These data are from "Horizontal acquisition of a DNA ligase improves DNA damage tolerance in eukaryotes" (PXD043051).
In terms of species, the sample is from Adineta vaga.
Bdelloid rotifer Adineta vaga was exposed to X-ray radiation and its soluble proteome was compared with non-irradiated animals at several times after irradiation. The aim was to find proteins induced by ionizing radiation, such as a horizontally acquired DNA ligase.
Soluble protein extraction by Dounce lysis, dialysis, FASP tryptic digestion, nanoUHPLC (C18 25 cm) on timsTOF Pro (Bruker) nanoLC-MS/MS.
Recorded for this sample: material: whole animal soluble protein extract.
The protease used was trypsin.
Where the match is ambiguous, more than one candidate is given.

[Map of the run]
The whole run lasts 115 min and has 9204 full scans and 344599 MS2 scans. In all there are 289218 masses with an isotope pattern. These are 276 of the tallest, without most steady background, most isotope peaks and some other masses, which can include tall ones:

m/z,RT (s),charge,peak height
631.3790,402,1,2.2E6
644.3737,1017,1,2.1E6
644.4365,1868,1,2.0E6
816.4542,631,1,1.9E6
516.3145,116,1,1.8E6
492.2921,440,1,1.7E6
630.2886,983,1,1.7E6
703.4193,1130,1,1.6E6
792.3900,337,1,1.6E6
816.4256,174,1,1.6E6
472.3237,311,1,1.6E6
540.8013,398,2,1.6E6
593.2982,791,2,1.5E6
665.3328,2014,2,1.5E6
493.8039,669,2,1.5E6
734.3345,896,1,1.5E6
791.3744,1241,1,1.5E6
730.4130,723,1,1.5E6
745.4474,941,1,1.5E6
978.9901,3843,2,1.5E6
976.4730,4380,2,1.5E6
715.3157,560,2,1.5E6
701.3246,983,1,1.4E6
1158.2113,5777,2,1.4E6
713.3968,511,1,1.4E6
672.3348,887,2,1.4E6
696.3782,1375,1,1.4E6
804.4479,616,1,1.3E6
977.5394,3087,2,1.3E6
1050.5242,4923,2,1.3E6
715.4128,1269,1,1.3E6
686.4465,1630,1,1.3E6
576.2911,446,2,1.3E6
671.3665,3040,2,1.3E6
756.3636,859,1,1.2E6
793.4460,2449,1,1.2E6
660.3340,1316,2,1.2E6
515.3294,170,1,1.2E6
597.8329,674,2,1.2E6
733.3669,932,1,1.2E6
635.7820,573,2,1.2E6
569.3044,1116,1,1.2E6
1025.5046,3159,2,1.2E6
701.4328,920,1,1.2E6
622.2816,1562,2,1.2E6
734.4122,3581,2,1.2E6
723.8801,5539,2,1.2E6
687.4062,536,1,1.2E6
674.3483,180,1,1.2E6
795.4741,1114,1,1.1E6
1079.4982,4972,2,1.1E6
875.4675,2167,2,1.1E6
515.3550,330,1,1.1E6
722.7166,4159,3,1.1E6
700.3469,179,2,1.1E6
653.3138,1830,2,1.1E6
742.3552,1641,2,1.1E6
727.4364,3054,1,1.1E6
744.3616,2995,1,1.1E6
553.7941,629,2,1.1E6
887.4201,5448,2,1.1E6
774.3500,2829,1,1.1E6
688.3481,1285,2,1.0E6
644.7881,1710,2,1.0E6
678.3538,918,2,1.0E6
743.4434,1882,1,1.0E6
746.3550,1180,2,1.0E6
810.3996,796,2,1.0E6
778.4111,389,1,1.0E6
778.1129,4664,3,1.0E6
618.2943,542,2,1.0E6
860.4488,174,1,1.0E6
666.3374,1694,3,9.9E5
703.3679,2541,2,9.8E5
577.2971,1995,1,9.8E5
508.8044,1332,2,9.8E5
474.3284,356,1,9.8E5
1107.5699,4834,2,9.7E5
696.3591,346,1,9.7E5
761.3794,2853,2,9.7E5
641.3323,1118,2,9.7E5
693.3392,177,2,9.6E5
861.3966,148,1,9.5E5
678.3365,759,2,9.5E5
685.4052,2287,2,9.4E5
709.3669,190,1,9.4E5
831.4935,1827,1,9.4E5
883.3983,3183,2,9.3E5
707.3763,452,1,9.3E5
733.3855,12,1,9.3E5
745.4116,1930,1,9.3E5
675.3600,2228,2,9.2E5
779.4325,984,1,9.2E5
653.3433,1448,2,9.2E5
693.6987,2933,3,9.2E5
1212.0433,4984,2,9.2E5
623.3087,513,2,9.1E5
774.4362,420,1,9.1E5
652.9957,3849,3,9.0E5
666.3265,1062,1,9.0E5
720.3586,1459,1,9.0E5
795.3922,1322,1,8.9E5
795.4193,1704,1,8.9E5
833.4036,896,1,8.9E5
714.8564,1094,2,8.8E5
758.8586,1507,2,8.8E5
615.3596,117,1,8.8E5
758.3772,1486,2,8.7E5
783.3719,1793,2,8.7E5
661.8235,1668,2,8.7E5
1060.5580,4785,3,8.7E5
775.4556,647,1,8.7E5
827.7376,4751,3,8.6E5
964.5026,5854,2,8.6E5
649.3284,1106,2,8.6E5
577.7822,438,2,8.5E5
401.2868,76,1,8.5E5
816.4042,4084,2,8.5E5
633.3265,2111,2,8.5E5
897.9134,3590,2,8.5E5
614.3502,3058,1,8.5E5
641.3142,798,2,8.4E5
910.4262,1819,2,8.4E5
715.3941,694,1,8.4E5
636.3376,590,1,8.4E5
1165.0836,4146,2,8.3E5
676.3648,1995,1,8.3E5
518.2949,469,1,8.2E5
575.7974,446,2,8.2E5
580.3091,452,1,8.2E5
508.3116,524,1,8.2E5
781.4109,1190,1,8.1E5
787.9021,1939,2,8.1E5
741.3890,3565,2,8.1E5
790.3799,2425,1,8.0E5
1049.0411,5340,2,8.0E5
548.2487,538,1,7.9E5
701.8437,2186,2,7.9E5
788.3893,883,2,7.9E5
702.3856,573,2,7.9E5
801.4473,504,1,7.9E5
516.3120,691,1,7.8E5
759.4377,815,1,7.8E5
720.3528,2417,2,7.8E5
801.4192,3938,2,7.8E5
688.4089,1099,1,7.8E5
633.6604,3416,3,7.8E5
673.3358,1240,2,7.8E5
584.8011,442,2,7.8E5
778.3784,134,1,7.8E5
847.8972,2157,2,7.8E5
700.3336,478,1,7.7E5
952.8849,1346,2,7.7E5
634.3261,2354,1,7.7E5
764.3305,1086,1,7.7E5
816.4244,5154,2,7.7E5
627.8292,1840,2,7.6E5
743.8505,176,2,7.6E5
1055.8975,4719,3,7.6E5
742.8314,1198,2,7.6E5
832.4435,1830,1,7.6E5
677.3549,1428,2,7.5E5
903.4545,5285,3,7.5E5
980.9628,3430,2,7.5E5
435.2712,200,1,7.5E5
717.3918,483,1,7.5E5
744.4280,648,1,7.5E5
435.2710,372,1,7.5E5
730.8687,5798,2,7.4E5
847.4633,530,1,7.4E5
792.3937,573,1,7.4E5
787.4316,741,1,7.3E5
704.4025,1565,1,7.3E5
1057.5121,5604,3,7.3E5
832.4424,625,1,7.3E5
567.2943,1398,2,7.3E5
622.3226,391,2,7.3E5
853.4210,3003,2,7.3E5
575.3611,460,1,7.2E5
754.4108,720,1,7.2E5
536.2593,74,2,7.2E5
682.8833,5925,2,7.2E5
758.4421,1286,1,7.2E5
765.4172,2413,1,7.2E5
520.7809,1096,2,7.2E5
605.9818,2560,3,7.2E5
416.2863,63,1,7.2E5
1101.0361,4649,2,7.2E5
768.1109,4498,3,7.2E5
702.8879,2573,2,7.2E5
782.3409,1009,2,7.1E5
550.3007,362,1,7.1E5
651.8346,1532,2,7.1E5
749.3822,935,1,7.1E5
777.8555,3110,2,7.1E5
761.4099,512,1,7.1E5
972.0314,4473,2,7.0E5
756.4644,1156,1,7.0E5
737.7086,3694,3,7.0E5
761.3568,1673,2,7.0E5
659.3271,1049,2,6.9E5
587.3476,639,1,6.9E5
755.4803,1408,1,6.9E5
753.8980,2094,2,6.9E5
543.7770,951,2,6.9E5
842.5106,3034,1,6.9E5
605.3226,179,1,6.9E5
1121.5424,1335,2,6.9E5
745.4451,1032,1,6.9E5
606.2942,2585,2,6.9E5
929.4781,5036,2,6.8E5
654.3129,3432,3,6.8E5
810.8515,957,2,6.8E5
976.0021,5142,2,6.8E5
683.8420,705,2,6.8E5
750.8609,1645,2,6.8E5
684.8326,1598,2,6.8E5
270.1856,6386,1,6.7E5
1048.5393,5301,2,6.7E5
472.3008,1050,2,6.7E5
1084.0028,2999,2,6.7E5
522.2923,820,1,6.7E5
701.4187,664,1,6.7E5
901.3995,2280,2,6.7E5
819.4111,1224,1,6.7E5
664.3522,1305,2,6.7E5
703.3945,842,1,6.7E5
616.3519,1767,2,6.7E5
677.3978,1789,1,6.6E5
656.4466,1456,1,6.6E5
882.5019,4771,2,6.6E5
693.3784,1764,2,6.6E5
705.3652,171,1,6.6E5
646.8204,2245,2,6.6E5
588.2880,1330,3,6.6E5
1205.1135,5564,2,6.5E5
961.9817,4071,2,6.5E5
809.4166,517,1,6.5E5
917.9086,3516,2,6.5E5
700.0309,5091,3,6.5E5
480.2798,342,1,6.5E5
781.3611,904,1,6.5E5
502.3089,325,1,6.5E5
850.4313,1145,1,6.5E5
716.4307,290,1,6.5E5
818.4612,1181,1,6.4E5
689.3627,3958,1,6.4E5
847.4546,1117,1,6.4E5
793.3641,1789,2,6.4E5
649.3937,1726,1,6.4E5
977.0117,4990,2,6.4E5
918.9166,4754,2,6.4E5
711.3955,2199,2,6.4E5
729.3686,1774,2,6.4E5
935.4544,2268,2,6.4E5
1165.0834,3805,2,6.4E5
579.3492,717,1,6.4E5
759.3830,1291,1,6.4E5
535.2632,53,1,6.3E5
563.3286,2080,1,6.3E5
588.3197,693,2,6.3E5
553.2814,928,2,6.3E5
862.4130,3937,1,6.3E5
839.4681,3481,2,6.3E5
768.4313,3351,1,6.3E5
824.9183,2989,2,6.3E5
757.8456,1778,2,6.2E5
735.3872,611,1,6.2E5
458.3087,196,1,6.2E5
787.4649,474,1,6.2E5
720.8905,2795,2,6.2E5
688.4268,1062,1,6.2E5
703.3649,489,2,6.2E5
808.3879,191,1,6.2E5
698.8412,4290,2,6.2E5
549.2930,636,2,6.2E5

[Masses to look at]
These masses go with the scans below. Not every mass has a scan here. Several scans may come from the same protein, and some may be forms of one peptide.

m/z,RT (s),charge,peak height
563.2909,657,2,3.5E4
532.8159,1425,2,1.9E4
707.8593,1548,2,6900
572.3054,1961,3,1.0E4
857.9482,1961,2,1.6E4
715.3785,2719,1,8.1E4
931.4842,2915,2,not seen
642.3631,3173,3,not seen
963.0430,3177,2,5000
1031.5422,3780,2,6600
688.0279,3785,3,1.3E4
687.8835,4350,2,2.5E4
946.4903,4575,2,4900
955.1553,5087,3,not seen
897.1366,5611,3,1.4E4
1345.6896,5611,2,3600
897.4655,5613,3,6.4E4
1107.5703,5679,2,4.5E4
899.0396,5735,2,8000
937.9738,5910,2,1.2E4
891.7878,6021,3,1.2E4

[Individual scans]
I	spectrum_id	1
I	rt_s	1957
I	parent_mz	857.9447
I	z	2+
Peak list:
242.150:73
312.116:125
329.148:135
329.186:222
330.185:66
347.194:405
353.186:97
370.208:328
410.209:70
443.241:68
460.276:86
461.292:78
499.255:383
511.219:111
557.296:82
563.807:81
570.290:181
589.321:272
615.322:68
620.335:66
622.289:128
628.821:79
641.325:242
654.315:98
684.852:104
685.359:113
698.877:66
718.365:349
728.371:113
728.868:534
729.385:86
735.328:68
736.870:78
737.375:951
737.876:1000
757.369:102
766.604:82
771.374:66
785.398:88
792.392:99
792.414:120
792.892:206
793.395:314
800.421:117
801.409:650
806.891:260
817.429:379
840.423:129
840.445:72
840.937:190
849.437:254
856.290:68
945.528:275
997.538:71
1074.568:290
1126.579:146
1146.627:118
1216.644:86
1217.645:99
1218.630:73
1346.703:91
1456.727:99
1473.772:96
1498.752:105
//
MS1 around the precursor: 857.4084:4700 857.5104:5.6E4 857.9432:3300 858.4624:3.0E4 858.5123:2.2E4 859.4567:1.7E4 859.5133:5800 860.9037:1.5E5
Peptide call: IQQEAAEKVEEIEAK
Reliability: 99%
Protein: V-type proton ATPase subunit E (XAT740_LOCUS41783, A0A815VHY7, Adineta ricciae)
What each peak is:
- 242.150: b(2)
- 329.148: internal QEA
- 329.186: y(3)-H2O
- 347.194: y(3)
- 353.186: b(3)-NH3
- 370.208: b(3)
- 460.276: y(4)
- 499.255: b(4)
- 570.290: b(5)
- 589.321: y(5)
- 641.325: b(6)
- 684.852: b(12)++
- 685.359: b(12)++ isotope
- 718.365: y(6)
- 728.371: y(13)-H2O++
- 728.868: y(13)-NH3++
- 737.375: y(13)++
- 737.876: y(13)++ isotope
- 792.392: y(14)-H2O++
- 792.892: y(14)-NH3++
- 793.395: y(14)-NH3++ isotope
- 801.409: y(14)++
- 817.429: y(7)
- 849.437: parent-NH3++
- 945.528: y(8)
- 997.538: b(9)
- 1074.568: y(9)
- 1126.579: b(10)
- 1216.644: y(11)
- 1217.645: y(11) isotope
- 1456.727: y(13)-NH3

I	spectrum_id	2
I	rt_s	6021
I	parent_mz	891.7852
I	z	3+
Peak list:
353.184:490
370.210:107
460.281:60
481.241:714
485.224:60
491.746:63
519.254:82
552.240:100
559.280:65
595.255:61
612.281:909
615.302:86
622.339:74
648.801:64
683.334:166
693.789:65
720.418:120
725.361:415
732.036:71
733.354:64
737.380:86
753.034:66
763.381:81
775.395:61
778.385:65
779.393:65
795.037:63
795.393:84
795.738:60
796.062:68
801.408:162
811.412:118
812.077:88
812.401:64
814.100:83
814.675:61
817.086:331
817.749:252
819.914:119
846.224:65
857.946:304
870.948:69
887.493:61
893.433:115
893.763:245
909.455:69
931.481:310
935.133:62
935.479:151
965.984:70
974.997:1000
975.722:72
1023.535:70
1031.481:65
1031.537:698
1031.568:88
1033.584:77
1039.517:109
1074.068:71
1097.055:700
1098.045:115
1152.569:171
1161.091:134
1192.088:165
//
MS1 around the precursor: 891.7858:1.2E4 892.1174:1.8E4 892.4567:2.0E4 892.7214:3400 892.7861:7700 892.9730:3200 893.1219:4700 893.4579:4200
Peptide call: QIQQ(-17.03)MISFIQQEAAEKVEEIEAK
Reliability: 25%
Also possible: Q(-17.03)IQQMISFIQQEAAEKVEEIEAK 10%; QIQ(-17.03)QMISFIQQEAAEKVEEIEAK 10%
Localization is not certain.
Protein: V-type proton ATPase subunit E (XAT740_LOCUS41783, A0A815VHY7, Adineta ricciae), if the peptide is right
What each peak is (best match):
- 353.184: b(3)-NH3
- 370.210: b(3)
- 460.281: y(4)
- 481.241: b(4)
- 595.255: b(5)-NH3
- 612.281: b(5)
- 725.361: b(6)
- 737.380: y(13)++
- 801.408: y(14)++
- 812.401: b(7)
- 857.946: y(15)++
- 931.481: y(16)++
- 965.984: y(17)-H2O++
- 974.997: y(17)++
- 1031.537: y(18)++
- 1097.055: y(19)++
- 1152.569: y(20)++

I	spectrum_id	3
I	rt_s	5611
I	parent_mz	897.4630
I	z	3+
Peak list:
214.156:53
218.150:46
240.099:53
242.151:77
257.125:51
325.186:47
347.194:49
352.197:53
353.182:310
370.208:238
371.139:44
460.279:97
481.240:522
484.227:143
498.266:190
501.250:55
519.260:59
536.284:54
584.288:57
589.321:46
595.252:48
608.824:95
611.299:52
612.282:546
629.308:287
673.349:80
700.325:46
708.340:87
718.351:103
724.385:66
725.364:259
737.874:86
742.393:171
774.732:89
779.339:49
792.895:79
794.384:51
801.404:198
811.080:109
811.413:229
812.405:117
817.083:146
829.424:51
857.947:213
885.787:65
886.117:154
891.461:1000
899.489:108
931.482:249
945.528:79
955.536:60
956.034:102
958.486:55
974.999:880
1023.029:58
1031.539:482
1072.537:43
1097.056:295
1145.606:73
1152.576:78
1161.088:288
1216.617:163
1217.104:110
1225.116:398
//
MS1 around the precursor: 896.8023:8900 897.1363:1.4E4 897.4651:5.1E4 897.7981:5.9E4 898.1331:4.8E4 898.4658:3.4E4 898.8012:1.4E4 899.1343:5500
Against scan 1, the neutral mass is about 975.49 Da heavier. Recurring here: that scan's y(3), y(4), y(5), y(8) and y(14)++. Moved by the same mass, divided by the ion's charge: scan 1's y(13)++ to 1225.116 (y(21)++ here).
Peptide call: QIQQMISFIQQEAAEKVEEIEAK
Reliability: 99%
Protein: V-type proton ATPase subunit E (XAT740_LOCUS41783, A0A815VHY7, Adineta ricciae)
What each peak is:
- 214.156: a(2)
- 218.150: y(2)
- 242.151: b(2)
- 257.125: internal QQ
- 347.194: y(3)
- 352.197: b(3)-H2O
- 353.182: b(3)-NH3
- 370.208: b(3)
- 460.279: y(4)
- 481.240: b(4)-NH3
- 498.266: b(4)
- 501.250: internal IQQM
- 589.321: y(5)
- 608.824: y(11)++
- 611.299: b(5)-H2O
- 612.282: b(5)-NH3
- 629.308: b(5)
- 673.349: y(12)++
- 724.385: b(6)-H2O
- 725.364: b(6)-NH3
- 742.393: b(6)
- 792.895: y(14)-NH3++
- 801.404: y(14)++
- 811.413: b(7)-H2O
- 812.405: b(7)-NH3
- 817.083: y(21)+++
- 829.424: b(7)
- 857.947: y(15)++
- 891.461: parent-H2O+++
- 931.482: y(16)++
- 945.528: y(8)
- 958.486: b(8)-H2O
- 974.999: y(17)++
- 1023.029: y(18)-NH3++
- 1031.539: y(18)++
- 1097.056: y(19)++
- 1145.606: y(10)
- 1152.576: y(20)-NH3++
- 1161.088: y(20)++
- 1216.617: y(21)-NH3++
- 1225.116: y(21)++

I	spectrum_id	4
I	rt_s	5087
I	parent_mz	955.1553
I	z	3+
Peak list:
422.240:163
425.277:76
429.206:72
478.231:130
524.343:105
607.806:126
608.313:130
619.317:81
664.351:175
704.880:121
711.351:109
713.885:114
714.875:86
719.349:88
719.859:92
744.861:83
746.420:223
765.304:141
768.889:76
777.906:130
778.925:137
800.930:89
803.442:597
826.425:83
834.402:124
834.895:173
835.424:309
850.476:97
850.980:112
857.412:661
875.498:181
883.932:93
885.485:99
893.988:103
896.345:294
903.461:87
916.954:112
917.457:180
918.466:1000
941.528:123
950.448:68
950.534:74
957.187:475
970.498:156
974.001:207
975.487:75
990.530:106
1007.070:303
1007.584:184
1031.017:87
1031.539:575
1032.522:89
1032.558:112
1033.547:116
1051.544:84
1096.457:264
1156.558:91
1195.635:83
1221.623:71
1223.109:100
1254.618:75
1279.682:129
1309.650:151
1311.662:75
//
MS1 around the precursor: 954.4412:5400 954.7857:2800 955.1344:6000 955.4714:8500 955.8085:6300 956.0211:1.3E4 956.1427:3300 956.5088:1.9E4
Peptide call: EILESQTHIYIVQDYIN(+0.98)GPNLFQK
Reliability: 99%
Protein: Protein kinase domain-containing protein (EDS130_LOCUS25126, A0A814W305, Adineta ricciae)
What each peak is:
- 422.240: y(3)
- 607.806: b(10)++
- 664.351: b(11)++
- 704.880: b(12)-H2O++
- 713.885: b(12)++
- 719.349: y(12)++
- 746.420: y(6)
- 768.889: y(13)++
- 777.906: b(13)++
- 803.442: y(7)
- 826.425: b(14)-H2O++
- 835.424: b(14)++
- 916.954: b(15)++
- 917.457: b(15)++ isotope
- 918.466: y(8)
- 1031.017: b(17)++
- 1031.539: y(9)
- 1033.547: b(9)-H2O
- 1051.544: b(9)
- 1156.558: b(20)-NH3++
- 1221.623: b(21)++
- 1254.618: y(21)++
- 1309.650: y(11)

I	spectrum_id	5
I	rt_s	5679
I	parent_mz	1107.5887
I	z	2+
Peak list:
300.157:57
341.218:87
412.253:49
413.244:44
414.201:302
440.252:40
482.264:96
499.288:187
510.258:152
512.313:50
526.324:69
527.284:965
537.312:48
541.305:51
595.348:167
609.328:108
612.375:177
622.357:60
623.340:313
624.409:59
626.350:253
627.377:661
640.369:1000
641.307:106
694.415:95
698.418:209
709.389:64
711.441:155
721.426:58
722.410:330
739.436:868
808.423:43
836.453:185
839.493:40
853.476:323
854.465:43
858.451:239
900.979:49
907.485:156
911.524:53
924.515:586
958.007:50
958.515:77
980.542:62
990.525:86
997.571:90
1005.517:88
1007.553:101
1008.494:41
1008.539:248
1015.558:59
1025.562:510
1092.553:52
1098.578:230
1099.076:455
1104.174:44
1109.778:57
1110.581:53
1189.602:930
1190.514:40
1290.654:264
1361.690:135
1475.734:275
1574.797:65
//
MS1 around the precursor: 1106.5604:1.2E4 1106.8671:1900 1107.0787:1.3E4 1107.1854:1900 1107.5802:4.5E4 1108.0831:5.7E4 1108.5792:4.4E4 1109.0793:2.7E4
Peptide call: DAINLLVNATPSFC(+57.02)APEILR
Reliability: 99%
Protein: Protein kinase domain-containing protein (EDS130_LOCUS25126, A0A814W305, Adineta ricciae)
What each peak is:
- 300.157: b(3)
- 341.218: internal INL
- 412.253: internal AINL
- 414.201: b(4)
- 499.288: a(5)
- 510.258: b(5)-NH3
- 512.313: y(4)-H2O
- 527.284: b(5)
- 612.375: a(6)
- 622.357: b(6)-H2O
- 623.340: b(6)-NH3
- 627.377: y(5)
- 640.369: b(6)
- 698.418: y(6)
- 711.441: a(7)
- 721.426: b(7)-H2O
- 722.410: b(7)-NH3
- 739.436: b(7)
- 836.453: b(8)-NH3
- 853.476: b(8)
- 858.451: y(7)
- 900.979: y(16)++
- 907.485: b(9)-NH3
- 924.515: b(9)
- 958.007: y(17)++
- 958.515: y(17)++ isotope
- 997.571: a(10)
- 1005.517: y(8)
- 1007.553: b(10)-H2O
- 1008.539: b(10)-NH3
- 1025.562: b(10)
- 1092.553: y(9)
- 1098.578: parent-H2O++
- 1099.076: parent-NH3++
- 1189.602: y(10)
- 1290.654: y(11)
- 1361.690: y(12)
- 1475.734: y(13)
- 1574.797: y(14)

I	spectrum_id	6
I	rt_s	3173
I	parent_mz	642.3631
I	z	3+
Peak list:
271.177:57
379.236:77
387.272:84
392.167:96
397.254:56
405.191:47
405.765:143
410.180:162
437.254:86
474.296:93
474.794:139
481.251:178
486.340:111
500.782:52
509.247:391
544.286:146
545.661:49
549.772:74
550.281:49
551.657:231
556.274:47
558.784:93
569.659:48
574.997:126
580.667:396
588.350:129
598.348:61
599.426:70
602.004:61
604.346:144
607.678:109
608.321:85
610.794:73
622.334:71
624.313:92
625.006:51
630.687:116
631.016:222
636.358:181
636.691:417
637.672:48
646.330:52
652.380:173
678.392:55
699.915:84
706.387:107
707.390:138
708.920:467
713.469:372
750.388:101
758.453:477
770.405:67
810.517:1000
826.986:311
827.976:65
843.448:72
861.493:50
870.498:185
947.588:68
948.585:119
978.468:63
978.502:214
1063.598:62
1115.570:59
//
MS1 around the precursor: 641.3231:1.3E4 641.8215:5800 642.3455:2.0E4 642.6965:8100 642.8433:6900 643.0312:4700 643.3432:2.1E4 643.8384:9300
Peptide call: NASHVLQLDHPNLVVLR
Reliability: 99%
Protein: Protein kinase domain-containing protein (EDS130_LOCUS25126, A0A814W305, Adineta ricciae)
What each peak is:
- 271.177: y(2)-NH3
- 387.272: y(3)
- 392.167: b(4)-H2O
- 397.254: y(7)-NH3++
- 405.765: y(7)++
- 410.180: b(4)
- 437.254: internal SHVL
- 474.296: y(8)++
- 481.251: a(5)
- 486.340: y(4)
- 509.247: b(5)
- 549.772: b(10)-NH3++
- 551.657: y(14)+++
- 580.667: y(15)+++
- 588.350: y(10)++
- 599.426: y(5)
- 604.346: y(16)+++
- 622.334: b(6)
- 636.358: parent-H2O+++
- 636.691: parent-NH3+++
- 652.380: y(11)++
- 699.915: y(12)-H2O++
- 708.920: y(12)++
- 713.469: y(6)
- 750.388: b(7)
- 758.453: y(13)++
- 810.517: y(7)
- 826.986: y(14)++
- 861.493: y(15)-H2O++
- 870.498: y(15)++
- 947.588: y(8)
- 978.502: b(9)
- 1115.570: b(10)

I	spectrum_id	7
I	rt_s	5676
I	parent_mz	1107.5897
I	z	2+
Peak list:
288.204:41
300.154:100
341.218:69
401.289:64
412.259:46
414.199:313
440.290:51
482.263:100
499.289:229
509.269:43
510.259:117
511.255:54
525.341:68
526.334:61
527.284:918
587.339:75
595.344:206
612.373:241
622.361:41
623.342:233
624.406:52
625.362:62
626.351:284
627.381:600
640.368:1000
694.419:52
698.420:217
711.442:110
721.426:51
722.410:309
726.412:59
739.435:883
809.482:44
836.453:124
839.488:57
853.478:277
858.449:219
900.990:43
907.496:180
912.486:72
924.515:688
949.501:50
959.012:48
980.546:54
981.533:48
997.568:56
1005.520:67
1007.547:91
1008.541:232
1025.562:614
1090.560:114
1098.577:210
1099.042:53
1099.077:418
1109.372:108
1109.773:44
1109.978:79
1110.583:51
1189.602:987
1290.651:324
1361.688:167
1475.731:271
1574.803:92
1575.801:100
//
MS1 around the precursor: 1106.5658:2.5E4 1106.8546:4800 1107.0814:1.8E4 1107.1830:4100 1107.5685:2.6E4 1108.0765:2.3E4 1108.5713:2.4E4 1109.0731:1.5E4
Same precursor as scan 5 and at about the same time. The peaks in common include scan 5's y(7), y(8), y(10), y(11), y(12), y(13), y(14) and y(16)++.
Peptide call: DAINLLVNATPSFC(+57.02)APEILR
Reliability: 99%
Protein: Protein kinase domain-containing protein (EDS130_LOCUS25126, A0A814W305, Adineta ricciae)
What each peak is:
- 288.204: y(2)
- 300.154: b(3)
- 341.218: internal INL
- 401.289: y(3)
- 414.199: b(4)
- 440.290: internal NLLV
- 499.289: a(5)
- 509.269: b(5)-H2O
- 510.259: b(5)-NH3
- 527.284: b(5)
- 612.373: a(6)
- 622.361: b(6)-H2O
- 623.342: b(6)-NH3
- 627.381: y(5)
- 640.368: b(6)
- 698.420: y(6)
- 711.442: a(7)
- 721.426: b(7)-H2O
- 722.410: b(7)-NH3
- 739.435: b(7)
- 836.453: b(8)-NH3
- 853.478: b(8)
- 858.449: y(7)
- 900.990: y(16)++
- 907.496: b(9)-NH3
- 924.515: b(9)
- 949.501: y(17)-NH3++
- 997.568: a(10)
- 1005.520: y(8)
- 1007.547: b(10)-H2O
- 1008.541: b(10)-NH3
- 1025.562: b(10)
- 1098.577: parent-H2O++
- 1099.077: parent-NH3++
- 1189.602: y(10)
- 1290.651: y(11)
- 1361.688: y(12)
- 1475.731: y(13)
- 1574.803: y(14)
- 1575.801: y(14) isotope

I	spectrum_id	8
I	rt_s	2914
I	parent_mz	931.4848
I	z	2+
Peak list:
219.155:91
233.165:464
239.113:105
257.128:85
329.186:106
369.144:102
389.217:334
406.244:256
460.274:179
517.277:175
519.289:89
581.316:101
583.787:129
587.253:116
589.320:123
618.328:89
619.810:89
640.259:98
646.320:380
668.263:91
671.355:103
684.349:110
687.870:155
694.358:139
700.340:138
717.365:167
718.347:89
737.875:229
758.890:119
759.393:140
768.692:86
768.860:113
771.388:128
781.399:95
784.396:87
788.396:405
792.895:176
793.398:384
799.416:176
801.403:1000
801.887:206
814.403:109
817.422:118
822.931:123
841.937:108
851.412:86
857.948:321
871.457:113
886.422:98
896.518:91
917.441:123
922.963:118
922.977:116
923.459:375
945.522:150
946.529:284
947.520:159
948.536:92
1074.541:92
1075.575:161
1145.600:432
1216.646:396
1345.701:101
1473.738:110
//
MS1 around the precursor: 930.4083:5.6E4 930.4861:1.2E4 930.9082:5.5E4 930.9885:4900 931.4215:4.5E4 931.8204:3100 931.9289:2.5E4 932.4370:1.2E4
Against scan 1, the neutral mass is about 147.08 Da heavier. Shared peaks include that scan's y(4), y(5), y(6), y(7), y(8), y(11) and y(14)++. Shifted by that mass: that scan's b(3) to 517.277 (b(4) here), b(4) to 646.320 (b(5) here), b(5) to 717.365 (b(6) here), b(6) to 788.396 (b(7) here).
Peptide call: FIQQEAAEKVEEIEAK
Reliability: 99%
Protein: V-type proton ATPase subunit E (XAT740_LOCUS41783, A0A815VHY7, Adineta ricciae)
What each peak is:
- 233.165: a(2)
- 329.186: y(3)-H2O
- 389.217: b(3)
- 460.274: y(4)
- 517.277: b(4)
- 589.320: y(5)
- 618.328: a(5)
- 646.320: b(5)
- 700.340: b(6)-NH3
- 717.365: b(6)
- 718.347: y(6)
- 788.396: b(7)
- 792.895: y(14)-NH3++
- 799.416: y(7)-H2O
- 801.403: y(14)++
- 814.403: b(14)-NH3++
- 817.422: y(7)
- 857.948: y(15)++
- 917.441: b(8)
- 922.963: parent-NH3++
- 945.522: y(8)
- 1145.600: y(10)
- 1216.646: y(11)
- 1345.701: y(12)
- 1473.738: y(13)

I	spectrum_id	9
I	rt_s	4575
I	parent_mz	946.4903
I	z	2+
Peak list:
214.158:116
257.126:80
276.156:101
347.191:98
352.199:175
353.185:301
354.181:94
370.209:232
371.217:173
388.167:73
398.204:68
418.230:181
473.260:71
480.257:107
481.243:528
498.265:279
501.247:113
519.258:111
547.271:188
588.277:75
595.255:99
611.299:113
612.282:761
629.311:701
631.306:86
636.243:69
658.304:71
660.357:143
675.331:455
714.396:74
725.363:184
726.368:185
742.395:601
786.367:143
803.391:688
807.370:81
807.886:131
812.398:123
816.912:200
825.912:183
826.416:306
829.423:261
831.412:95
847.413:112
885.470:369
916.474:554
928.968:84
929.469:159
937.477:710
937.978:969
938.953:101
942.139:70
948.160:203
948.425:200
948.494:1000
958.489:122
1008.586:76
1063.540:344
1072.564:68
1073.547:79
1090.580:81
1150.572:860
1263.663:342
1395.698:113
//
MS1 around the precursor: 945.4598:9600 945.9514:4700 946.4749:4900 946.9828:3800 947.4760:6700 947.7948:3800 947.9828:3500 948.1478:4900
Compared with scan 3, this peptide measures about 798.40 Da lighter. Shared peaks include that scan's b(3), b(4), b(5), b(6) and b(7). Shifted by that mass, divided by the ion's charge: that scan's y(21)++ to 825.912 (y(14)++ here).
Peptide call: QIQQMISFIQQEAAEK
Reliability: 99%
Protein: V-type proton ATPase subunit E (XAT740_LOCUS41783, A0A815VHY7, Adineta ricciae)
What each peak is:
- 214.158: a(2)
- 257.126: internal QQ
- 276.156: y(2)
- 347.191: y(3)
- 352.199: b(3)-H2O
- 353.185: b(3)-NH3
- 370.209: b(3)
- 388.167: internal QQM
- 418.230: y(4)
- 480.257: b(4)-H2O
- 481.243: b(4)-NH3
- 498.265: b(4)
- 501.247: internal IQQM
- 547.271: y(5)
- 611.299: b(5)-H2O
- 612.282: b(5)-NH3
- 629.311: b(5)
- 658.304: y(6)-NH3
- 675.331: y(6)
- 714.396: a(6)
- 725.363: b(6)-NH3
- 742.395: b(6)
- 786.367: y(7)-NH3
- 803.391: y(7)
- 812.398: b(7)-NH3
- 816.912: y(14)-H2O++
- 825.912: y(14)++
- 826.416: y(14)++ isotope
- 829.423: b(7)
- 916.474: y(8)
- 937.477: parent-H2O++
- 937.978: parent-NH3++
- 958.489: b(8)-H2O
- 1063.540: y(9)
- 1150.572: y(10)
- 1263.663: y(11)

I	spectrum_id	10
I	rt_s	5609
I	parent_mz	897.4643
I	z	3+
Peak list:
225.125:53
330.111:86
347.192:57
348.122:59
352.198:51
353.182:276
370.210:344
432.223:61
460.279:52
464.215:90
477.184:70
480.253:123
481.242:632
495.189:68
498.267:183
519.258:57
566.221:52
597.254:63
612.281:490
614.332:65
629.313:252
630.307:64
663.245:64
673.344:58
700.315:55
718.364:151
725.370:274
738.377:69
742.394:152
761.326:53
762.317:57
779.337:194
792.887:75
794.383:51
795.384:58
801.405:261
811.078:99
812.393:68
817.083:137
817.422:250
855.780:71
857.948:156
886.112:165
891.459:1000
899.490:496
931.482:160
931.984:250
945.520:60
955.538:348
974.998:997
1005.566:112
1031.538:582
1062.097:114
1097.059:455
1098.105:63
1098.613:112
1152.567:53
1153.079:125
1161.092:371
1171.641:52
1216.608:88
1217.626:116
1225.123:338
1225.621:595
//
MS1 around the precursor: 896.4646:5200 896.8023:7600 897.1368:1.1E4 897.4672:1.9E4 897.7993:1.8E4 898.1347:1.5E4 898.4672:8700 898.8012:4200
The same precursor as scan 3 and at about the same time. Shared peaks include scan 3's y(15)++, y(16)++, y(17)++, y(18)++, y(19)++, y(20)++, y(21)++ and y(21)+++.
Peptide call: QIQQMISFIQQEAAEKVEEIEAK
Reliability: 99%
Protein: V-type proton ATPase subunit E (XAT740_LOCUS41783, A0A815VHY7, Adineta ricciae)
What each peak is:
- 225.125: b(2)-NH3
- 347.192: y(3)
- 352.198: b(3)-H2O
- 353.182: b(3)-NH3
- 370.210: b(3)
- 460.279: y(4)
- 480.253: b(4)-H2O
- 481.242: b(4)-NH3
- 498.267: b(4)
- 612.281: b(5)-NH3
- 629.313: b(5)
- 673.344: y(12)++
- 718.364: y(6)
- 725.370: b(6)-NH3
- 742.394: b(6)
- 792.887: y(14)-NH3++
- 801.405: y(14)++
- 812.393: b(7)-NH3
- 817.083: y(21)+++
- 817.422: y(7)
- 857.948: y(15)++
- 891.459: parent-H2O+++
- 931.482: y(16)++
- 931.984: y(16)++ isotope
- 945.520: y(8)
- 974.998: y(17)++
- 1031.538: y(18)++
- 1097.059: y(19)++
- 1152.567: y(20)-NH3++
- 1161.092: y(20)++
- 1216.608: y(21)-NH3++
- 1217.626: b(10)
- 1225.123: y(21)++
- 1225.621: y(21)++ isotope

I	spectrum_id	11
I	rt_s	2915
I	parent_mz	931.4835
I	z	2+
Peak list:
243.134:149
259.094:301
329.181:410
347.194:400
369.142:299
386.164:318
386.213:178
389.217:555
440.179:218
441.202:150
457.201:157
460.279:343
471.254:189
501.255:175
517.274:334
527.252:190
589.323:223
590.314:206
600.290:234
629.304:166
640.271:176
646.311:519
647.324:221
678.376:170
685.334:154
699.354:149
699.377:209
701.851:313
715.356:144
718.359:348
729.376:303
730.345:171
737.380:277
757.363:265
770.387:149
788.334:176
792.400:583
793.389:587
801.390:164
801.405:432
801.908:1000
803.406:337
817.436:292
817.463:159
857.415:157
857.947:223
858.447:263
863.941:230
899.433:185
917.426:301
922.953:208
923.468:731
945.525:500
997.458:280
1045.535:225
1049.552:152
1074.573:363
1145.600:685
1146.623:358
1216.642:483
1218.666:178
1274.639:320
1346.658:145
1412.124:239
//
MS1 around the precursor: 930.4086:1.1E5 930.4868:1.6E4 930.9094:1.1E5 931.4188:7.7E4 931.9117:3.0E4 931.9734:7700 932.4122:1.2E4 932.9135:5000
Same precursor as scan 8 and at about the same time. Recurring here: that scan's y(5), y(6), y(7), y(8), y(10), y(11), y(14)++ and y(15)++.
Peptide call: FIQQEAAEKVEEIEAK
Reliability: 99%
Protein: V-type proton ATPase subunit E (XAT740_LOCUS41783, A0A815VHY7, Adineta ricciae)
What each peak is:
- 243.134: internal EI
- 259.094: internal EE
- 329.181: y(3)-H2O
- 347.194: y(3)
- 386.164: internal QQE
- 389.217: b(3)
- 457.201: internal QQEA
- 460.279: y(4)
- 517.274: b(4)
- 589.323: y(5)
- 629.304: b(5)-NH3
- 646.311: b(5)
- 699.354: b(6)-H2O
- 701.851: b(12)++
- 718.359: y(6)
- 737.380: y(13)++
- 770.387: b(7)-H2O
- 792.400: y(14)-H2O++
- 801.405: y(14)++
- 817.436: y(7)
- 857.947: y(15)++
- 858.447: y(15)++ isotope
- 899.433: b(8)-H2O
- 917.426: b(8)
- 922.953: parent-NH3++
- 945.525: y(8)
- 1045.535: b(9)
- 1074.573: y(9)
- 1145.600: y(10)
- 1216.642: y(11)

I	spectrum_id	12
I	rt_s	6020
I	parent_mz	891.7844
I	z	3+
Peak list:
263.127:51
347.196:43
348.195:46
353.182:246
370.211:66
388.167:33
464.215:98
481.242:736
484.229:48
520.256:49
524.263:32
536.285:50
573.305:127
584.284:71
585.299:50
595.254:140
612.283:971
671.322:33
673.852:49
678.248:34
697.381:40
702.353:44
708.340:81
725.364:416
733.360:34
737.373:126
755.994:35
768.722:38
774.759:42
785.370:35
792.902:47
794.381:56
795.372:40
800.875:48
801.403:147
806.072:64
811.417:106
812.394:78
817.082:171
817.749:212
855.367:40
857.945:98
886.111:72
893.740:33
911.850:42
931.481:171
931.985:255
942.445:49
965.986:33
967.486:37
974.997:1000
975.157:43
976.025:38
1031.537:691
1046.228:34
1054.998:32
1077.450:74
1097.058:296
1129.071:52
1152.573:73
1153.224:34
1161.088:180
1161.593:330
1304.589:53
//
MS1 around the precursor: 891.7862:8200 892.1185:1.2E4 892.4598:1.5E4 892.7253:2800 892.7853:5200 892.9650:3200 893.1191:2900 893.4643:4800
Relative to scan 3, the neutral mass is about 17.04 Da lighter. Recurring here: that scan's y(14)++, y(15)++, y(16)++, y(17)++, y(18)++, y(19)++, y(20)++ and y(21)+++. Shifted by that mass: scan 3's b(3) to 353.182, b(4) to 481.242, b(5) to 612.283, b(6) to 725.364, b(7) to 812.394.
Peptide call: (-17.03)-QIQQMISFIQQEAAEKVEEIEAK
Reliability: 90%
Protein: V-type proton ATPase subunit E (XAT740_LOCUS41783, A0A815VHY7, Adineta ricciae)
What each peak is:
- 347.196: y(3)
- 353.182: b(3)
- 370.211: internal IQQ
- 388.167: internal QQM
- 464.215: b(4)-NH3
- 481.242: b(4)
- 573.305: y(10)++
- 584.284: a(5)
- 595.254: b(5)-NH3
- 612.283: b(5)
- 708.340: b(6)-NH3
- 725.364: b(6)
- 737.373: y(13)++
- 794.381: b(7)-H2O
- 795.372: b(7)-NH3
- 801.403: y(14)++
- 812.394: b(7)
- 817.082: y(21)+++
- 857.945: y(15)++
- 886.111: parent-NH3+++
- 931.481: y(16)++
- 931.985: y(16)++ isotope
- 942.445: b(8)-NH3
- 965.986: y(17)-H2O++
- 974.997: y(17)++
- 1031.537: y(18)++
- 1097.058: y(19)++
- 1152.573: y(20)-NH3++
- 1161.088: y(20)++
- 1161.593: y(20)++ isotope

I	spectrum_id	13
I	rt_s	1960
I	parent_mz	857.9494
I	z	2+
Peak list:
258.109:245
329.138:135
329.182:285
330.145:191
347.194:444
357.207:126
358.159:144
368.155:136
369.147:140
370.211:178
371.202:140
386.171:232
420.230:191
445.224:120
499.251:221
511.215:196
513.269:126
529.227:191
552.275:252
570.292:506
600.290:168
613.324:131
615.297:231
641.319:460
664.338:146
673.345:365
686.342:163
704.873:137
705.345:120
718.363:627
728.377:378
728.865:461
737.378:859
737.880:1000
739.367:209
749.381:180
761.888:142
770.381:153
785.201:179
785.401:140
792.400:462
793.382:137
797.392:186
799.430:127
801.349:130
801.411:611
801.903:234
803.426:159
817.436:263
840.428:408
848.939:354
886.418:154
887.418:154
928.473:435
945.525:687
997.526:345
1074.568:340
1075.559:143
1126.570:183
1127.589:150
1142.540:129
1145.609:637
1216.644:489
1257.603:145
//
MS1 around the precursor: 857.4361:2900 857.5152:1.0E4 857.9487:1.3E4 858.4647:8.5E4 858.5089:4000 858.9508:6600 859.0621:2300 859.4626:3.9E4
The same precursor as scan 1 and at about the same time. Recurring here: that scan's y(3), y(6), y(7), y(8), y(9), y(11), y(13)++ and y(14)++.
Peptide call: IQQEAAEKVEEIEAK
Reliability: 99%
Protein: V-type proton ATPase subunit E (XAT740_LOCUS41783, A0A815VHY7, Adineta ricciae)
What each peak is:
- 258.109: internal QE
- 329.182: y(3)-H2O
- 347.194: y(3)
- 368.155: internal QQE-H2O
- 370.211: b(3)
- 386.171: internal QQE
- 499.251: b(4)
- 552.275: b(5)-H2O
- 570.292: b(5)
- 641.319: b(6)
- 664.338: y(12)-H2O++
- 673.345: y(12)++
- 718.363: y(6)
- 728.377: y(13)-H2O++
- 728.865: y(13)-NH3++
- 737.378: y(13)++
- 737.880: y(13)++ isotope
- 749.381: b(13)++
- 770.381: b(7)
- 792.400: y(14)-H2O++
- 799.430: y(7)-H2O
- 801.411: y(14)++
- 817.436: y(7)
- 848.939: parent-H2O++
- 945.525: y(8)
- 997.526: b(9)
- 1074.568: y(9)
- 1126.570: b(10)
- 1127.589: y(10)-H2O
- 1145.609: y(10)
- 1216.644: y(11)

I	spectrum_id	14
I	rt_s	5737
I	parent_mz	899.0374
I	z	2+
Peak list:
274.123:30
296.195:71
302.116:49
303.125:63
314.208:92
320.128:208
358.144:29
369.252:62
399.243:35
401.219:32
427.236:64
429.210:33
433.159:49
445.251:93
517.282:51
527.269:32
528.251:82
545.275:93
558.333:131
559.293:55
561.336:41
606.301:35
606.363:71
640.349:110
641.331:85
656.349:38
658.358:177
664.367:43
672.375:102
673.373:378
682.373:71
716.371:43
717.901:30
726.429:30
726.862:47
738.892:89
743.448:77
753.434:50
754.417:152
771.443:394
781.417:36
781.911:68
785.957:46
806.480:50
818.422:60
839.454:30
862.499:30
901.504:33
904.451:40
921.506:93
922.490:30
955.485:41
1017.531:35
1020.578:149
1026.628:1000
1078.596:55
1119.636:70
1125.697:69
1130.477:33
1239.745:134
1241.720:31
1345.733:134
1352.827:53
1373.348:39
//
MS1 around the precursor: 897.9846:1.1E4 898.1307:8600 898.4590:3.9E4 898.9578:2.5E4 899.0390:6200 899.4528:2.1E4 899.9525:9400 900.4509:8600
Peptide call: LSMILNKILPEIREK
Reliability: 50%
Protein: a variant or close relative of V-type proton ATPase subunit E (XAT740_LOCUS41783, A0A815VHY7, Adineta ricciae), if the peptide is right
What each peak is:
- 427.236: b(4)-H2O
- 445.251: b(4)
- 558.333: b(5)
- 672.375: b(6)
- 753.434: y(6)-H2O
- 754.417: y(6)-NH3
- 771.443: y(6)
- 1026.628: b(9)
- 1125.697: y(9)
- 1239.745: y(10)
- 1352.827: y(11)

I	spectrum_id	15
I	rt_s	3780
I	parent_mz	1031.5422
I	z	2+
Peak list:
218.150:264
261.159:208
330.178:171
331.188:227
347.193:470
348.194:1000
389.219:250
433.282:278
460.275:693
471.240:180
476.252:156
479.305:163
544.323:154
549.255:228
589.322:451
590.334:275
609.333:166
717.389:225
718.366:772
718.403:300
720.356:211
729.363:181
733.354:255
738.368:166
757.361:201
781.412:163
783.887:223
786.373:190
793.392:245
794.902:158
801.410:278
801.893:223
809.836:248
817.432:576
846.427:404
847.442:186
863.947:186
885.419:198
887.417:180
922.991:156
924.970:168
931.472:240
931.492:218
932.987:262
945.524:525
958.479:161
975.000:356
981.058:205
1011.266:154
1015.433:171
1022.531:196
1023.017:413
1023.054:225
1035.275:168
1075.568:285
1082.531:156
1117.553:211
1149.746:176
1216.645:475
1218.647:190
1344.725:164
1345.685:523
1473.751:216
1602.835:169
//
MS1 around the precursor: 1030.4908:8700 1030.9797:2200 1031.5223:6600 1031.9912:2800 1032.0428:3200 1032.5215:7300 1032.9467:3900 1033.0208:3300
Against scan 8, the neutral mass is about 200.11 Da heavier. Recurring here: that scan's y(4), y(5), y(7), y(8), y(11), y(12) and y(14)++. Moved by the same mass: scan 8's b(4) to 717.389 (b(6) here), b(5) to 846.427 (b(7) here), b(8) to 1117.553 (b(10) here).
Peptide call: ISFIQQEAAEKVEEIEAK
Reliability: 99%
Protein: V-type proton ATPase subunit E (XAT740_LOCUS41783, A0A815VHY7, Adineta ricciae)
What each peak is:
- 218.150: y(2)
- 261.159: internal FI
- 330.178: b(3)-H2O
- 347.193: y(3)
- 348.194: b(3)
- 389.219: internal FIQ
- 460.275: y(4)
- 476.252: internal SFIQ
- 589.322: y(5)
- 717.389: b(6)
- 718.366: y(6)
- 793.392: b(14)-NH3++
- 801.410: y(14)++
- 801.893: b(14)++
- 817.432: y(7)
- 846.427: b(7)
- 931.472: y(16)++
- 945.524: y(8)
- 958.479: b(17)++
- 975.000: y(17)++
- 1022.531: parent-H2O++
- 1023.017: parent-NH3++
- 1117.553: b(10)
- 1216.645: y(11)
- 1344.725: b(12)
- 1345.685: y(12)
- 1473.751: b(13)

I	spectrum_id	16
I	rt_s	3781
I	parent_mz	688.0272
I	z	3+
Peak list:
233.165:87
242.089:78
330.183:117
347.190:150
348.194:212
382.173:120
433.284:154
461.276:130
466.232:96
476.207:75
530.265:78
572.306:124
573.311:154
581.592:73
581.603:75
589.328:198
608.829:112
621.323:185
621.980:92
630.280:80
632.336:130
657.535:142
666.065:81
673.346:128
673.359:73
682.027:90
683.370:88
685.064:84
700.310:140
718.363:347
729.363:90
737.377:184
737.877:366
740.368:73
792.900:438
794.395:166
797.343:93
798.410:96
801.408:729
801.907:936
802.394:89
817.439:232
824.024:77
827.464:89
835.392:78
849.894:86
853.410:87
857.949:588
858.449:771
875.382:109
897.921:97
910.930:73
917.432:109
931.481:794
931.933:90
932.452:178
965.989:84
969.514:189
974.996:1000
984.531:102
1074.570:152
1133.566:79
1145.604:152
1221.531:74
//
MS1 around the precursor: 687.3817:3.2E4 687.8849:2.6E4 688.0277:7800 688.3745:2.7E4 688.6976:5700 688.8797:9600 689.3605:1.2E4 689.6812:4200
The same neutral mass as scan 15, in a different charge state and at about the same time. The peaks in common include that scan's b(3), b(14)++, y(3), y(6), y(7), y(14)++, y(16)++ and y(17)++.
Peptide call: ISFIQQEAAEKVEEIEAK
Reliability: 99%
Protein: V-type proton ATPase subunit E (XAT740_LOCUS41783, A0A815VHY7, Adineta ricciae)
What each peak is:
- 330.183: b(3)-H2O
- 347.190: y(3)
- 348.194: b(3)
- 433.284: a(4)
- 461.276: b(4)
- 572.306: b(5)-NH3
- 573.311: y(10)++
- 589.328: b(5)
- 608.829: y(11)++
- 621.323: y(16)+++
- 673.346: y(12)++
- 682.027: parent-H2O+++
- 718.363: y(6)
- 737.377: b(13)++
- 792.900: b(14)-H2O++
- 801.408: y(14)++
- 801.907: b(14)++
- 817.439: y(7)
- 857.949: y(15)++
- 858.449: b(15)++
- 931.481: y(16)++
- 965.989: y(17)-H2O++
- 974.996: y(17)++
- 1074.570: y(9)
- 1145.604: y(10)

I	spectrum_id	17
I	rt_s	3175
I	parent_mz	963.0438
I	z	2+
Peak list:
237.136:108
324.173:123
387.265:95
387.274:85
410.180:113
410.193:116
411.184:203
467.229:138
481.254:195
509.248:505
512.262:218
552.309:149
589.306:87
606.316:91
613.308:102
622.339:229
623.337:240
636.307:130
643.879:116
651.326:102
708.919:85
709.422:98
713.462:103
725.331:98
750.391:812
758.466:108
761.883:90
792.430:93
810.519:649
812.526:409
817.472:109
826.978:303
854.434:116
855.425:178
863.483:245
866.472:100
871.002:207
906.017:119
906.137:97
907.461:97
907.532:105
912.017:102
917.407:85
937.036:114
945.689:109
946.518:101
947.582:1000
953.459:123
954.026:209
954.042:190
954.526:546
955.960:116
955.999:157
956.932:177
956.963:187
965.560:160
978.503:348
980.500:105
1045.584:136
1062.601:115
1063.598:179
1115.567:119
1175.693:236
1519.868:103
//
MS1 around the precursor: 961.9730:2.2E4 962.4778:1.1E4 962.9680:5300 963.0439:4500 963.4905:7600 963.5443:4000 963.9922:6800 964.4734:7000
The same neutral mass as scan 6, at another charge and at about the same time. Shared peaks include scan 6's b(10), y(3), y(6), y(7), y(8), y(12)++, y(13)++ and y(14)++.
Peptide call: NASHVLQLDHPNLVVLR
Reliability: 99%
Protein: Protein kinase domain-containing protein (EDS130_LOCUS25126, A0A814W305, Adineta ricciae)
What each peak is:
- 237.136: internal HV
- 387.274: y(3)
- 410.180: b(4)
- 481.254: a(5)
- 509.248: b(5)
- 622.339: b(6)
- 708.919: y(12)++
- 709.422: y(12)++ isotope
- 713.462: y(6)
- 750.391: b(7)
- 758.466: y(13)++
- 810.519: y(7)
- 826.978: y(14)++
- 863.483: b(8)
- 906.017: y(16)++
- 947.582: y(8)
- 954.026: parent-H2O++
- 954.526: parent-NH3++
- 978.503: b(9)
- 1045.584: y(9)-NH3
- 1062.601: y(9)
- 1115.567: b(10)
- 1175.693: y(10)

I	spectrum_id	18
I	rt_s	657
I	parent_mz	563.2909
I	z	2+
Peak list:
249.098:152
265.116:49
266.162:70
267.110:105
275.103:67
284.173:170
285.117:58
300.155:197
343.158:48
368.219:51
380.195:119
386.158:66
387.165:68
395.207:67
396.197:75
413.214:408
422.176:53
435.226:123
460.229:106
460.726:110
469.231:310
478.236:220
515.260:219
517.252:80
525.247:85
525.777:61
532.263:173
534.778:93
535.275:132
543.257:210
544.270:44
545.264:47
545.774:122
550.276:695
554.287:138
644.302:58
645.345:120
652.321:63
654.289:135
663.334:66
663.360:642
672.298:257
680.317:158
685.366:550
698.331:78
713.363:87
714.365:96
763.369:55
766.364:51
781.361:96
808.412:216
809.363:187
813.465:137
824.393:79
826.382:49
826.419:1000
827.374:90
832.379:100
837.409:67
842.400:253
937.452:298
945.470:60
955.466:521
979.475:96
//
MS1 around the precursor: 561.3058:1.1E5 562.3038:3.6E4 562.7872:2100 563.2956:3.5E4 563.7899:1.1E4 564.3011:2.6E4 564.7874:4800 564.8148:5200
Peptide call: GLEYLHEHK
Reliability: 99%
Protein: Protein kinase domain-containing protein (EDS130_LOCUS25126, A0A814W305, Adineta ricciae)
What each peak is:
- 249.098: internal HE-H2O
- 266.162: y(2)-H2O
- 267.110: internal HE
- 284.173: y(2)
- 300.155: b(3)
- 380.195: internal LHE
- 395.207: y(3)-H2O
- 413.214: y(3)
- 469.231: y(7)-H2O++
- 478.236: y(7)++
- 517.252: internal LHEH
- 525.777: y(8)-H2O++
- 532.263: y(4)-H2O
- 534.778: y(8)++
- 543.257: internal EYLH
- 550.276: y(4)
- 554.287: parent-H2O++
- 645.345: y(5)-H2O
- 663.360: y(5)
- 685.366: a(6)
- 713.363: b(6)
- 808.412: y(6)-H2O
- 824.393: b(7)-H2O
- 826.419: y(6)
- 842.400: b(7)
- 937.452: y(7)-H2O
- 955.466: y(7)
- 979.475: b(8)

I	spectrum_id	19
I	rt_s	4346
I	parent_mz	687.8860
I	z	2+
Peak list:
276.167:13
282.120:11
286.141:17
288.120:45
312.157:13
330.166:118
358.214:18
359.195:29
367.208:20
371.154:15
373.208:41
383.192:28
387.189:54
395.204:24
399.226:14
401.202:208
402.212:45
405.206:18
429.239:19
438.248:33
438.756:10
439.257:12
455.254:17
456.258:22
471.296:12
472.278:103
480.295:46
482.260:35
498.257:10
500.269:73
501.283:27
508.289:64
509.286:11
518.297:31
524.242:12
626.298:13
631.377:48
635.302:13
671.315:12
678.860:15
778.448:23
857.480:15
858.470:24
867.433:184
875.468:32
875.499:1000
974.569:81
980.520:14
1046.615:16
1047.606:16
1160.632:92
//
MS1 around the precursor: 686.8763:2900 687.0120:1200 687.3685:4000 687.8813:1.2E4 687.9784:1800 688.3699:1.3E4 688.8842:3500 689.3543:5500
Peptide call: LTDAVPFLLETR
Reliability: 99%
Protein: DJ-1/PfpI domain-containing protein (EDS130_LOCUS39455, A0A815Q5F4, Adineta ricciae)
What each peak is:
- 276.167: y(2)
- 286.141: internal DAV
- 288.120: internal TDA
- 312.157: b(3)-H2O
- 330.166: b(3)
- 358.214: internal PFL
- 373.208: a(4)
- 383.192: b(4)-H2O
- 387.189: internal TDAV
- 401.202: b(4)
- 405.206: y(3)
- 438.248: y(7)++
- 471.296: internal PFLL
- 472.278: a(5)
- 482.260: b(5)-H2O
- 500.269: b(5)
- 518.297: y(4)
- 631.377: y(5)
- 778.448: y(6)
- 857.480: b(8)
- 858.470: y(7)-NH3
- 875.499: y(7)
- 974.569: y(8)
- 1160.632: y(10)

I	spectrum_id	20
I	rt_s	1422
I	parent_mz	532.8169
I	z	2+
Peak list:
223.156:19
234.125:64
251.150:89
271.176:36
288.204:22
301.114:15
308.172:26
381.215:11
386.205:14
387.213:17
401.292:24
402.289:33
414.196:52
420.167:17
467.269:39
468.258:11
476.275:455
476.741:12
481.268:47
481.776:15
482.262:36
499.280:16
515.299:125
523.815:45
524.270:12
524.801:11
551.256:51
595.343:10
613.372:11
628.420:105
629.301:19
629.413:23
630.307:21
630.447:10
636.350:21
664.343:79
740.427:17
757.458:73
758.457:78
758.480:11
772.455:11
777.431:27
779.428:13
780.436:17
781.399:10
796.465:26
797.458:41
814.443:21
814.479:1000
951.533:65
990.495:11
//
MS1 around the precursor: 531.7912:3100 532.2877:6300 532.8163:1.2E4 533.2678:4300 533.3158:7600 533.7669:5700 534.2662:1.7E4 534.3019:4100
Peptide call: LHGENIIIR
Reliability: 99%
Protein: Protein kinase domain-containing protein (EDS130_LOCUS25126, A0A814W305, Adineta ricciae)
What each peak is:
- 223.156: a(2)
- 251.150: b(2)
- 271.176: y(2)-NH3
- 288.204: y(2)
- 301.114: internal GEN
- 308.172: b(3)
- 401.292: y(3)
- 414.196: internal GENI
- 467.269: y(8)-H2O++
- 476.275: y(8)++
- 523.815: parent-H2O++
- 551.256: b(5)
- 628.420: y(5)
- 636.350: a(6)
- 664.343: b(6)
- 740.427: y(6)-NH3
- 757.458: y(6)
- 777.431: b(7)
- 796.465: y(7)-H2O
- 797.458: y(7)-NH3
- 814.479: y(7)
- 951.533: y(8)

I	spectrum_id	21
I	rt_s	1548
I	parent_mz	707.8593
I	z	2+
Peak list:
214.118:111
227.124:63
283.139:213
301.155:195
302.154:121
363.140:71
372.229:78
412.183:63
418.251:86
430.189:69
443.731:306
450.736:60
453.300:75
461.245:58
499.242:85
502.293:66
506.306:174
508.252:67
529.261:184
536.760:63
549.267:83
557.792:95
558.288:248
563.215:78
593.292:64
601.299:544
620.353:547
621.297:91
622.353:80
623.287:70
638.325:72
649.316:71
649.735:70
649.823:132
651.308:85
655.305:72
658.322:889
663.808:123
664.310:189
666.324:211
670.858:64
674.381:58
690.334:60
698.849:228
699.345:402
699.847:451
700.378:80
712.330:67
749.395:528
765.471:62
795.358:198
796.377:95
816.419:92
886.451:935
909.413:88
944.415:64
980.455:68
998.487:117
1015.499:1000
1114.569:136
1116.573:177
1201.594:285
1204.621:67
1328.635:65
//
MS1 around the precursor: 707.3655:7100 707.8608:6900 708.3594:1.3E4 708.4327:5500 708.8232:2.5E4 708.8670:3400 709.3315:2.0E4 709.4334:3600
Peptide call: VNSVEHENAFLR
Reliability: 99%
Protein: Uncharacterized protein (EDS130_LOCUS4814, A0A813SGK8, Adineta ricciae)
What each peak is:
- 214.118: b(2)
- 283.139: b(3)-H2O
- 301.155: b(3)
- 418.251: y(3)-NH3
- 443.731: y(7)++
- 499.242: y(8)-H2O++
- 506.306: y(4)
- 508.252: y(8)++
- 529.261: b(5)
- 549.267: y(9)-NH3++
- 557.792: y(9)++
- 601.299: y(10)++
- 620.353: y(5)
- 638.325: a(6)
- 649.316: y(11)-H2O++
- 649.823: y(11)-NH3++
- 658.322: y(11)++
- 666.324: b(6)
- 698.849: parent-H2O++
- 699.345: parent-NH3++
- 699.847: parent-NH3++ isotope
- 749.395: y(6)
- 795.358: b(7)
- 886.451: y(7)
- 909.413: b(8)
- 980.455: b(9)
- 998.487: y(8)-NH3
- 1015.499: y(8)
- 1114.569: y(9)
- 1201.594: y(10)

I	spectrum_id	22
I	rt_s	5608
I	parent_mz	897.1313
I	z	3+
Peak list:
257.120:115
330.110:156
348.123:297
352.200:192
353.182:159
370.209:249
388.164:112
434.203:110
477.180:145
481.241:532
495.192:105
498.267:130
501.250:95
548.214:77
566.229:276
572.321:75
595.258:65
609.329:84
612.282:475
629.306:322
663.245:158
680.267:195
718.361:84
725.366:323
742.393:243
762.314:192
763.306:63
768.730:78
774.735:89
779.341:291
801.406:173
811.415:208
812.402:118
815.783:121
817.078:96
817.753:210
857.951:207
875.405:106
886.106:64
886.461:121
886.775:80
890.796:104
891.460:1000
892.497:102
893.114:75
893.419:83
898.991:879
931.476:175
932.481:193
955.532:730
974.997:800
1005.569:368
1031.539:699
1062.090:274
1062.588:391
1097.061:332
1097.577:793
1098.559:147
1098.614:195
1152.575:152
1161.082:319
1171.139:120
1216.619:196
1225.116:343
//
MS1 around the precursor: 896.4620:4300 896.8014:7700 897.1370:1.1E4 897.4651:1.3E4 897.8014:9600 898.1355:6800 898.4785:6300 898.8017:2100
Relative to scan 12, this peptide measures about 16.04 Da heavier. Recurring here: that scan's b(3), b(4), y(14)++, y(15)++, y(16)++, y(17)++ and y(18)++.
Peptide call: (-17.03)-QIQQM(+15.99)ISFIQQEAAEKVEEIEAK
Reliability: 90%
Protein: V-type proton ATPase subunit E (XAT740_LOCUS41783, A0A815VHY7, Adineta ricciae)
What each peak is:
- 353.182: b(3)
- 481.241: b(4)
- 718.361: y(6)
- 801.406: y(14)++
- 857.951: y(15)++
- 931.476: y(16)++
- 974.997: y(17)++
- 1031.539: y(18)++

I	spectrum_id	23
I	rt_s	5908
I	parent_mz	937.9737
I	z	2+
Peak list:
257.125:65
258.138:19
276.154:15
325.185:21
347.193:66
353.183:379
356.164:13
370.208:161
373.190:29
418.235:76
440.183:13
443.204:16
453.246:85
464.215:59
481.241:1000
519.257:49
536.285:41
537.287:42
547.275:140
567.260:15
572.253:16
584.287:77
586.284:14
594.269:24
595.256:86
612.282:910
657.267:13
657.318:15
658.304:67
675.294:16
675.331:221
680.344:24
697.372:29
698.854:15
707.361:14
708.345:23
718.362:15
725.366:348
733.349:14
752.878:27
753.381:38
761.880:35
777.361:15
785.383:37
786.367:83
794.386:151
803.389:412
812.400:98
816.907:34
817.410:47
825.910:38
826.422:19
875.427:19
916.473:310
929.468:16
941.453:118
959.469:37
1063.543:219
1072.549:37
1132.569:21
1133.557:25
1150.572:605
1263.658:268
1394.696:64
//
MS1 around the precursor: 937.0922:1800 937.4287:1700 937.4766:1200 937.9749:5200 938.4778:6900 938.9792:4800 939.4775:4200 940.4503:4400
Compared with scan 9, the neutral mass is about 17.03 Da lighter. Recurring here: scan 9's y(5), y(6), y(7), y(8), y(9), y(10), y(11) and y(14)++. Shifted by that mass: that scan's b(3) to 353.183, b(4) to 481.241, b(5) to 612.282, b(6) to 725.366, b(7) to 812.400.
Peptide call: (-17.03)-QIQQMISFIQQEAAEK
Reliability: 99%
Protein: V-type proton ATPase subunit E (XAT740_LOCUS41783, A0A815VHY7, Adineta ricciae)
What each peak is:
- 257.125: internal QQ
- 276.154: y(2)
- 325.185: a(3)
- 347.193: y(3)
- 353.183: b(3)
- 370.208: internal IQQ
- 373.190: internal QMI
- 418.235: y(4)
- 453.246: a(4)
- 464.215: b(4)-NH3
- 481.241: b(4)
- 547.275: y(5)
- 584.287: a(5)
- 594.269: b(5)-H2O
- 595.256: b(5)-NH3
- 612.282: b(5)
- 657.318: y(6)-H2O
- 658.304: y(6)-NH3
- 675.331: y(6)
- 697.372: a(6)
- 707.361: b(6)-H2O
- 708.345: b(6)-NH3
- 725.366: b(6)
- 752.878: y(13)-H2O++
- 753.381: y(13)-H2O++ isotope
- 761.880: y(13)++
- 785.383: y(7)-H2O
- 786.367: y(7)-NH3
- 794.386: b(7)-H2O
- 803.389: y(7)
- 812.400: b(7)
- 816.907: y(14)-H2O++
- 817.410: y(14)-H2O++ isotope
- 825.910: y(14)++
- 916.473: y(8)
- 941.453: b(8)-H2O
- 959.469: b(8)
- 1063.543: y(9)
- 1072.549: b(9)
- 1132.569: y(10)-H2O
- 1133.557: y(10)-NH3
- 1150.572: y(10)
- 1263.658: y(11)
- 1394.696: y(12)

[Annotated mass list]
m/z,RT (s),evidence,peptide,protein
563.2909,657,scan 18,GLEYLHEHK,Protein kinase domain-containing protein (A0A814W305)
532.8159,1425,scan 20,LHGENIIIR,Protein kinase domain-containing protein (A0A814W305)
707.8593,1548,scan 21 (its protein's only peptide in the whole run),VNSVEHENAFLR,Uncharacterized protein (A0A813SGK8) (rests on one peptide)
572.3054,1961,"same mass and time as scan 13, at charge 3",IQQEAAEKVEEIEAK,V-type proton ATPase subunit E (A0A815VHY7)
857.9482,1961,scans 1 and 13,IQQEAAEKVEEIEAK,V-type proton ATPase subunit E (A0A815VHY7)
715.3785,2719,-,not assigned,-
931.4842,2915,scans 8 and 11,FIQQEAAEKVEEIEAK,V-type proton ATPase subunit E (A0A815VHY7)
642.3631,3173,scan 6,NASHVLQLDHPNLVVLR,Protein kinase domain-containing protein (A0A814W305)
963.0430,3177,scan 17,NASHVLQLDHPNLVVLR,Protein kinase domain-containing protein (A0A814W305)
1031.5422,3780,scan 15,ISFIQQEAAEKVEEIEAK,V-type proton ATPase subunit E (A0A815VHY7)
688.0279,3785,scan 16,ISFIQQEAAEKVEEIEAK,V-type proton ATPase subunit E (A0A815VHY7)
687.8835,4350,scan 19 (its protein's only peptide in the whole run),LTDAVPFLLETR,DJ-1/PfpI domain-containing protein (A0A815Q5F4) (rests on one peptide)
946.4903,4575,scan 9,QIQQMISFIQQEAAEK,V-type proton ATPase subunit E (A0A815VHY7)
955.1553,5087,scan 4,EILESQTHIYIVQDYIN(+0.98)GPNLFQK,Protein kinase domain-containing protein (A0A814W305)
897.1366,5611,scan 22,(-17.03)-QIQQM(+15.99)ISFIQQEAAEKVEEIEAK,V-type proton ATPase subunit E (A0A815VHY7)
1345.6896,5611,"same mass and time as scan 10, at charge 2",QIQQMISFIQQEAAEKVEEIEAK,V-type proton ATPase subunit E (A0A815VHY7)
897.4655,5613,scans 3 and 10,QIQQMISFIQQEAAEKVEEIEAK,V-type proton ATPase subunit E (A0A815VHY7)
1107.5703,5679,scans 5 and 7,DAINLLVNATPSFC(+57.02)APEILR,Protein kinase domain-containing protein (A0A814W305)
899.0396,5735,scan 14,LSMILNKILPEIREK (only a guess),"a variant or close relative of V-type proton ATPase subunit E (A0A815VHY7), if the peptide is right"
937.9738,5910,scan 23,(-17.03)-QIQQMISFIQQEAAEK,V-type proton ATPase subunit E (A0A815VHY7)
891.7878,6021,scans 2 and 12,(-17.03)-QIQQMISFIQQEAAEKVEEIEAK,V-type proton ATPase subunit E (A0A815VHY7)

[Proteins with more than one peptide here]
- Scans 1, 3, 8, 9, 10, 11, 12, 13, 15, 16, 22 and 23: 5 peptides of V-type proton ATPase subunit E (XAT740_LOCUS41783, A0A815VHY7, Adineta ricciae). These scans cover residues 11-33 of its 227 residues. Scans 2 and 14 may belong here too.
- Scans 4, 5, 6, 7, 17, 18 and 20: 5 peptides of Protein kinase domain-containing protein (EDS130_LOCUS25126, A0A814W305, Adineta ricciae). These scans cover residues 87-127, 149-157, 163-171 and 193-212 of its 342 residues.